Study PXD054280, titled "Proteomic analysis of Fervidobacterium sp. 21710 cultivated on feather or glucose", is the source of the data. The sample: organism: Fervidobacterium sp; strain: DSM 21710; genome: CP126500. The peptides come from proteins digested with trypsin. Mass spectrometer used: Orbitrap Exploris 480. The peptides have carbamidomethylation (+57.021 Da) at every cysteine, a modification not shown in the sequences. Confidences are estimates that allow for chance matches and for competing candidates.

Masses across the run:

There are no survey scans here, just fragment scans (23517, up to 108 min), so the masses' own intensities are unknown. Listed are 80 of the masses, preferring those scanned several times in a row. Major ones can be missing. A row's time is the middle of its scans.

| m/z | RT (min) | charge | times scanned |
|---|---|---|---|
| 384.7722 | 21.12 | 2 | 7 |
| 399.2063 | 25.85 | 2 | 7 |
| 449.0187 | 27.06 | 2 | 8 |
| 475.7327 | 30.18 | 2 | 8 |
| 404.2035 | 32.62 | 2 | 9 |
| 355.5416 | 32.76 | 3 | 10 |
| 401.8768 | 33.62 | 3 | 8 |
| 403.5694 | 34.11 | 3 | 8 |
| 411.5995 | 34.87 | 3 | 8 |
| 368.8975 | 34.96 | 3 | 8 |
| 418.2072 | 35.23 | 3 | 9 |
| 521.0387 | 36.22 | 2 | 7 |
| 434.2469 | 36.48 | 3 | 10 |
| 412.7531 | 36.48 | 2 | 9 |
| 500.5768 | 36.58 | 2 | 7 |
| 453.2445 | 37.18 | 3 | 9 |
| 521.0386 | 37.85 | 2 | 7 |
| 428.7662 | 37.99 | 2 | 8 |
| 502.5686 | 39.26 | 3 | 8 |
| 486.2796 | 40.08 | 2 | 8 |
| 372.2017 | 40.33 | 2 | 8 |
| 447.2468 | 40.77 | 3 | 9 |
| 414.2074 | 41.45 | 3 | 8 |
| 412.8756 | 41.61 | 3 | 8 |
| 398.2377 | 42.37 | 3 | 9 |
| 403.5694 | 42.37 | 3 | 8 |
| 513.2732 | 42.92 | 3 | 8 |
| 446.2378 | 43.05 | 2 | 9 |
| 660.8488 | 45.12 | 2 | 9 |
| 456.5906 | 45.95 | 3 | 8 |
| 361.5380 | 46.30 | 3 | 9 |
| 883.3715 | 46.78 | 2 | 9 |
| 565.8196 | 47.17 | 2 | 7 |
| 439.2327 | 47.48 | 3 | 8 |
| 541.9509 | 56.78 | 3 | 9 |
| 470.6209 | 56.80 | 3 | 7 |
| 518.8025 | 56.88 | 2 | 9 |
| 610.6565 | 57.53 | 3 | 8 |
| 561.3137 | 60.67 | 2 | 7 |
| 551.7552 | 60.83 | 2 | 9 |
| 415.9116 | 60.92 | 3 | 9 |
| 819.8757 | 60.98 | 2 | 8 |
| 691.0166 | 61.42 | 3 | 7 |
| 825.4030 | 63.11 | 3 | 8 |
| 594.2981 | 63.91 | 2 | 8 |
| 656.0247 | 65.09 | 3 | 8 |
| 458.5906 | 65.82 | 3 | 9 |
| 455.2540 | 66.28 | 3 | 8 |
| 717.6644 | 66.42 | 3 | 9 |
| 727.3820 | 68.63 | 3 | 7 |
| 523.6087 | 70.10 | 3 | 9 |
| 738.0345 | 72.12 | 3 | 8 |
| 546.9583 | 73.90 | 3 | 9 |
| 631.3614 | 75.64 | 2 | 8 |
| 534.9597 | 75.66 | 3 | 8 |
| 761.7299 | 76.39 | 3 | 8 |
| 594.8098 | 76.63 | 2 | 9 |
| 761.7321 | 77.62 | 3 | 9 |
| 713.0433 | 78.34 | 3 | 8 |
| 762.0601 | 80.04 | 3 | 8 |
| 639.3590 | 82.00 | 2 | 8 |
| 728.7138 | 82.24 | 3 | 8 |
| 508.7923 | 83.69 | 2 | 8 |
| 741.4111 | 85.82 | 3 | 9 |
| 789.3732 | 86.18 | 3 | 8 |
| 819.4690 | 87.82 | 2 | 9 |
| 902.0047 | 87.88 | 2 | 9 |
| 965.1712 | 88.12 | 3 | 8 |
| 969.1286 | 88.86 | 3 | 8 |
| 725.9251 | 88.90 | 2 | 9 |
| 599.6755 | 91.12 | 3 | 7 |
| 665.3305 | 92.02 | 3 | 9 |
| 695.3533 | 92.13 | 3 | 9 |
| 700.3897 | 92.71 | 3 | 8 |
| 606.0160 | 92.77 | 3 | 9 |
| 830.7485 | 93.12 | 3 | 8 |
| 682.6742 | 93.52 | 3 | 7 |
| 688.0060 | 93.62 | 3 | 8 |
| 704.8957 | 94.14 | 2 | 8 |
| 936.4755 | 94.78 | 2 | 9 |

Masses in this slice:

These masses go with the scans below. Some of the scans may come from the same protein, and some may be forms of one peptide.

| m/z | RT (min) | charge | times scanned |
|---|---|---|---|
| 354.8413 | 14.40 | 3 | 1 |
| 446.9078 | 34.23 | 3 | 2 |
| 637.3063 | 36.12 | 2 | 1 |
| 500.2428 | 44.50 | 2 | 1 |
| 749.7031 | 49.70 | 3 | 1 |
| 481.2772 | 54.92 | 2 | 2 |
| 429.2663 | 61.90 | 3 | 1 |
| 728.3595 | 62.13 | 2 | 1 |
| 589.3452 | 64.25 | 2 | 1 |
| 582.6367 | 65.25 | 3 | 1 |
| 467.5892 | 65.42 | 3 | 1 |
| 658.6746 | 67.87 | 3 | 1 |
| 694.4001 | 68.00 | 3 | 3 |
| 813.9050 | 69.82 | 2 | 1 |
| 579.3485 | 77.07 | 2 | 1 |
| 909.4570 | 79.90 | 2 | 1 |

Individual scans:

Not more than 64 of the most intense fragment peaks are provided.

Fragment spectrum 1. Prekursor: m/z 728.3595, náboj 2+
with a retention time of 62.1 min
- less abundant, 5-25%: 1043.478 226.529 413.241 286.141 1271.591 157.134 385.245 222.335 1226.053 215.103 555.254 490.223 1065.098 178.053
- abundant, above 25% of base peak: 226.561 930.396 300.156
Matched peaks:
157.134: a2
300.156: b3
385.245: a4
413.241: b4
490.223: y4
930.396: y7
1043.478: y8
1271.591: y10
First choice: LADIIYNYGEER
Assignment confidence: 90%

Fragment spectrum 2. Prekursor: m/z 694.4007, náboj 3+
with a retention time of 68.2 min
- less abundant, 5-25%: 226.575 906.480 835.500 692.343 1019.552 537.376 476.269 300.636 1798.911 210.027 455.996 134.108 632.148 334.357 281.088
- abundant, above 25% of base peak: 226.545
Matched peaks:
476.269: y4
537.376: b5
692.343: y6
835.500: b8
906.480: y8
1019.552: y9
First choice: KPVVLPSNVQLTITDSEIK
Assignment confidence: 90%

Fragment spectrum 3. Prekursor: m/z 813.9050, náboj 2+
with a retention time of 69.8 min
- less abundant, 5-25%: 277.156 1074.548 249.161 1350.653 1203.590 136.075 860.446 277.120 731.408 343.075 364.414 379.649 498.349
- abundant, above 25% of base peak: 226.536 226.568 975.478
Matched peaks:
136.075: imm. Y
249.161: a2
277.120: int(FE)
277.156: b2
731.408: y6
860.446: y7
975.478: y8
1074.548: y9
1203.590: y10
1350.653: y11
First choice: IYFEVDEETVVQR
Assignment confidence: 99%

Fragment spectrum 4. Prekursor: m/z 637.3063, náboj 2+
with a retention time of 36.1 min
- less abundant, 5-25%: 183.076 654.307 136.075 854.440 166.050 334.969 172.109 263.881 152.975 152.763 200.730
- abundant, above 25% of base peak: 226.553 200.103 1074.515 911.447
Matched peaks:
136.075: imm. Y
172.109: a2
183.076: b2-NH3
200.103: b2
654.307: y5
854.440: y7
911.447: y8
1074.515: y9
First choice: AQYGSLTNYEK
Assignment confidence: 90%

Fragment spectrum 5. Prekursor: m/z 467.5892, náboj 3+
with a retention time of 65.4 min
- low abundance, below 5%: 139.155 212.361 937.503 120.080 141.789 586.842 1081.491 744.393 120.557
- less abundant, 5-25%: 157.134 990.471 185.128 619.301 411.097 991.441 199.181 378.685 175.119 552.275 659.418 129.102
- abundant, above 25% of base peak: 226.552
Matched peaks:
120.080: imm. F
157.134: a2
175.119: y1
185.128: b2
378.685: y6 2+
552.275: y9 2+
619.301: y5
990.471: y8
First choice: IAIISFHSLEDR
Assignment confidence: 99%

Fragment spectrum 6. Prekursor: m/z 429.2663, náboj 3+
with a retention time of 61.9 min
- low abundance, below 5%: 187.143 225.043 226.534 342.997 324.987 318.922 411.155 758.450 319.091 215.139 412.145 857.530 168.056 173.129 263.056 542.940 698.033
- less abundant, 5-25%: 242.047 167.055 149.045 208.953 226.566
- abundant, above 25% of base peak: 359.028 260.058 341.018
Matched peaks:
187.143: a2
215.139: b2
758.450: y6
857.530: y7
First choice: TLITVDLLNRK
Assignment confidence: 90%

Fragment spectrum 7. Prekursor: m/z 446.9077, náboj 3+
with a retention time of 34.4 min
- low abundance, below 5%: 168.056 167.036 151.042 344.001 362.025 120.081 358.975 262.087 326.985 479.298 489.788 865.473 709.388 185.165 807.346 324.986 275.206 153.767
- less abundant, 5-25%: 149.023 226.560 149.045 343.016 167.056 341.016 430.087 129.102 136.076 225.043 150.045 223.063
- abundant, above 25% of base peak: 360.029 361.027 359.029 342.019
Matched peaks:
120.081: imm. F
129.102: y1-H2O
262.087: b2
275.206: y2
479.298: y4
489.788: y9 2+
709.388: y6
865.473: y8
First choice: NM(ox)VIGVTEGFKK
Assignment confidence: 90%

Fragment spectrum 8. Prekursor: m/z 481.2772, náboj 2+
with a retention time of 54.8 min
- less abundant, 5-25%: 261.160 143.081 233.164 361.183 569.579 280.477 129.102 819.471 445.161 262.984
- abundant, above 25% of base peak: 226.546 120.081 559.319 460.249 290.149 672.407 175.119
Matched peaks:
120.081: imm. F
143.081: b2
175.119: y1
233.164: int(FL-CO)
261.160: int(FL)
290.149: b3
361.183: y3
460.249: y4
559.319: y5
672.407: b7
819.471: y7
First choice: AAFLVVADR
Assignment confidence: 99%

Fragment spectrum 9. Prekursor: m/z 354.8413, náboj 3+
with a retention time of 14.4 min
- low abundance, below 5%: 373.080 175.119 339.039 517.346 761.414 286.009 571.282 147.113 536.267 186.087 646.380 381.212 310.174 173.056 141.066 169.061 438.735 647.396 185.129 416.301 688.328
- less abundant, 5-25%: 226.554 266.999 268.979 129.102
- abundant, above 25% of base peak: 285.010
Matched peaks: none
First choice: unassigned

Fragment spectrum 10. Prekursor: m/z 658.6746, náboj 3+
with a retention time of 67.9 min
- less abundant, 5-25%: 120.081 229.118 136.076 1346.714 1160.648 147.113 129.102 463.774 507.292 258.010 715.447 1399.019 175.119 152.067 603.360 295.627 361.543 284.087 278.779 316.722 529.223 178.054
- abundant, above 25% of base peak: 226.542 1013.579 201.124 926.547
Matched peaks:
120.081: imm. F
175.119: y1
201.124: a2
229.118: b2
463.774: y8 2+
507.292: y9 2+
529.223: b5
715.447: y6
926.547: y8
1013.579: y9
1160.648: y10
1346.714: y11
First choice: VEGNEVWFSPNLEVAKR
Assignment confidence: 99%

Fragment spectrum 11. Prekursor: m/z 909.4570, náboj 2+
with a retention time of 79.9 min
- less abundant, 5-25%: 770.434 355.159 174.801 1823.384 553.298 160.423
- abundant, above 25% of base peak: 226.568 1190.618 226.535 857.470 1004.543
Against scan 10, the neutral mass is about 156.10 Da lighter. Shifted by that mass: that scan's y8 to 770.434 (y7 here), y9 to 857.470 (y8 here), y10 to 1004.543 (y9 here), y11 to 1190.618 (y10 here).
Matched peaks:
553.298: int(PNLEV)
770.434: y7
857.470: y8
1004.543: y9
1190.618: y10
First choice: VEGNEVWFSPNLEVAK
Assignment confidence: 90%

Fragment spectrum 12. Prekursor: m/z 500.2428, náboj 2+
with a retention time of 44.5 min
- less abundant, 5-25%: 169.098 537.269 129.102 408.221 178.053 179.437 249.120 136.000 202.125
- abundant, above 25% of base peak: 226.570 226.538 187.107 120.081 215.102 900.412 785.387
Matched peaks:
120.081: imm. F
129.102: y1-H2O
187.107: a2
215.102: b2
408.221: y3
537.269: y4
785.387: y6
900.412: y7
First choice: VDTFENFK
Assignment confidence: 99%

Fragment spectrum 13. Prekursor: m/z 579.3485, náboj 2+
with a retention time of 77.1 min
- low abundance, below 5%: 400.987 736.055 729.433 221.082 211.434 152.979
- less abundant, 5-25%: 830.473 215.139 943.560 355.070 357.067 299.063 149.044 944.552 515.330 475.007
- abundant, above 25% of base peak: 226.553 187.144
Matched peaks:
187.144: a2
215.139: b2
515.330: y4
830.473: y7
943.560: y8
First choice: TLITVDLLNR
Assignment confidence: 90%

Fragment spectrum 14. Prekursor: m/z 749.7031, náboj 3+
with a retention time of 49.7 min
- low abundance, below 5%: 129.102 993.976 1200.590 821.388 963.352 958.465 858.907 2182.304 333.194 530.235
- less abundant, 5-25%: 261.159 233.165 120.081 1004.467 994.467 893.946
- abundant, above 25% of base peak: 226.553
Matched peaks:
120.081: imm. F
129.102: y1-H2O
233.165: a2
261.159: b2
893.946: y16 2+
958.465: y17 2+
993.976: y18 2+
1004.467: y8
1200.590: y10
First choice: LFAEATGDKNPVHLDEEYAK
Assignment confidence: 90%

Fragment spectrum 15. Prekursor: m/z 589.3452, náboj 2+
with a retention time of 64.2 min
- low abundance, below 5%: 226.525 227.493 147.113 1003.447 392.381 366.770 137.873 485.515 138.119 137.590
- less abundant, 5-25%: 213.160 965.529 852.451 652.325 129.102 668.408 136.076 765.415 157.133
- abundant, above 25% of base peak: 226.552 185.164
Matched peaks:
129.102: y1-H2O
136.076: imm. Y
147.113: y1
185.164: a2
213.160: b2
652.325: y5
765.415: y6
852.451: y7
965.529: y8
First choice: IVLSIYDQVK
Assignment confidence: 99%

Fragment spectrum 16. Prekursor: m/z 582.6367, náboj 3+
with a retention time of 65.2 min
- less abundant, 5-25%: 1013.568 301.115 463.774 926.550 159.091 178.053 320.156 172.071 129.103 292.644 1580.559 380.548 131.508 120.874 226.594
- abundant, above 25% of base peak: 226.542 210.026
Against scan 10, the neutral mass is about 228.11 Da lighter. Shared peaks include scan 10's y8, y8 2+ and y9. Moved by the same mass: scan 10's b5 to 301.115 (b3 here).
Matched peaks:
159.091: imm. W
172.071: b2
301.115: b3
463.774: y8 2+
926.550: y8
1013.568: y9
First choice: GNEVWFSPNLEVAKR
Assignment confidence: 90%

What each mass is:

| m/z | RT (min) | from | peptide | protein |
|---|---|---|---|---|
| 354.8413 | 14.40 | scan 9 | unknown | - |
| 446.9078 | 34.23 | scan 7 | NM(ox)VIGVTEGFKK | rplF |
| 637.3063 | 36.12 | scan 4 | AQYGSLTNYEK | Peptidyl-prolyl cis-trans isomerase (A0A7C4RZ75) |
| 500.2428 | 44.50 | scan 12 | VDTFENFK | Peptidyl-prolyl cis-trans isomerase (A0A7C4RZ75) |
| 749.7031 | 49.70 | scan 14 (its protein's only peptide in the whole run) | LFAEATGDKNPVHLDEEYAK | Enoyl-CoA hydratase (A0A172T2L4) (rests on one peptide) |
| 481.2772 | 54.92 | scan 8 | AAFLVVADR | Peptidyl-prolyl cis-trans isomerase (A0A7C4RZ75) |
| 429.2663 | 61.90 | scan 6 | TLITVDLLNRK | a variant or close relative of Peptidyl-prolyl cis-trans isomerase (A0A7C4RZ75) |
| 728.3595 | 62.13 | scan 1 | LADIIYNYGEER | rsmH |
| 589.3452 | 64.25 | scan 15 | IVLSIYDQVK | Peptidyl-prolyl cis-trans isomerase (A0A7C4RZ75) |
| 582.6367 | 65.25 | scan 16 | GNEVWFSPNLEVAKR | rplF |
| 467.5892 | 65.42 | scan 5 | IAIISFHSLEDR | rsmH |
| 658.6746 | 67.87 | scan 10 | VEGNEVWFSPNLEVAKR | rplF |
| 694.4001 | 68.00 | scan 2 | KPVVLPSNVQLTITDSEIK | rplF |
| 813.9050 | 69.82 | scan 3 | IYFEVDEETVVQR | adk |
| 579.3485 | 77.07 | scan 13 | TLITVDLLNR | a variant or close relative of Peptidyl-prolyl cis-trans isomerase (A0A7C4RZ75) |
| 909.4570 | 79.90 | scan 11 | VEGNEVWFSPNLEVAK | rplF |

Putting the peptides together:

- Scans 1 and 5: 2 peptides of Ribosomal RNA small subunit methyltransferase H (rsmH, A0A172T481, Fervidobacterium pennivorans). These scans cover residues 152-163 and 240-251 of its 297 residues.
- Scans 2, 7, 10, 11 and 16: 5 peptides of Large ribosomal subunit protein uL6 (rplF, A0A7V4NHA1, Fervidobacterium pennivorans). These scans cover residues 7-25, 45-61 and 81-92 of its 184 residues.
- Scans 4, 6, 8, 12, 13 and 15: 6 peptides of Peptidyl-prolyl cis-trans isomerase (ENT72_06650, A0A7C4RZ75, Fervidobacterium pennivorans) or of its close relatives.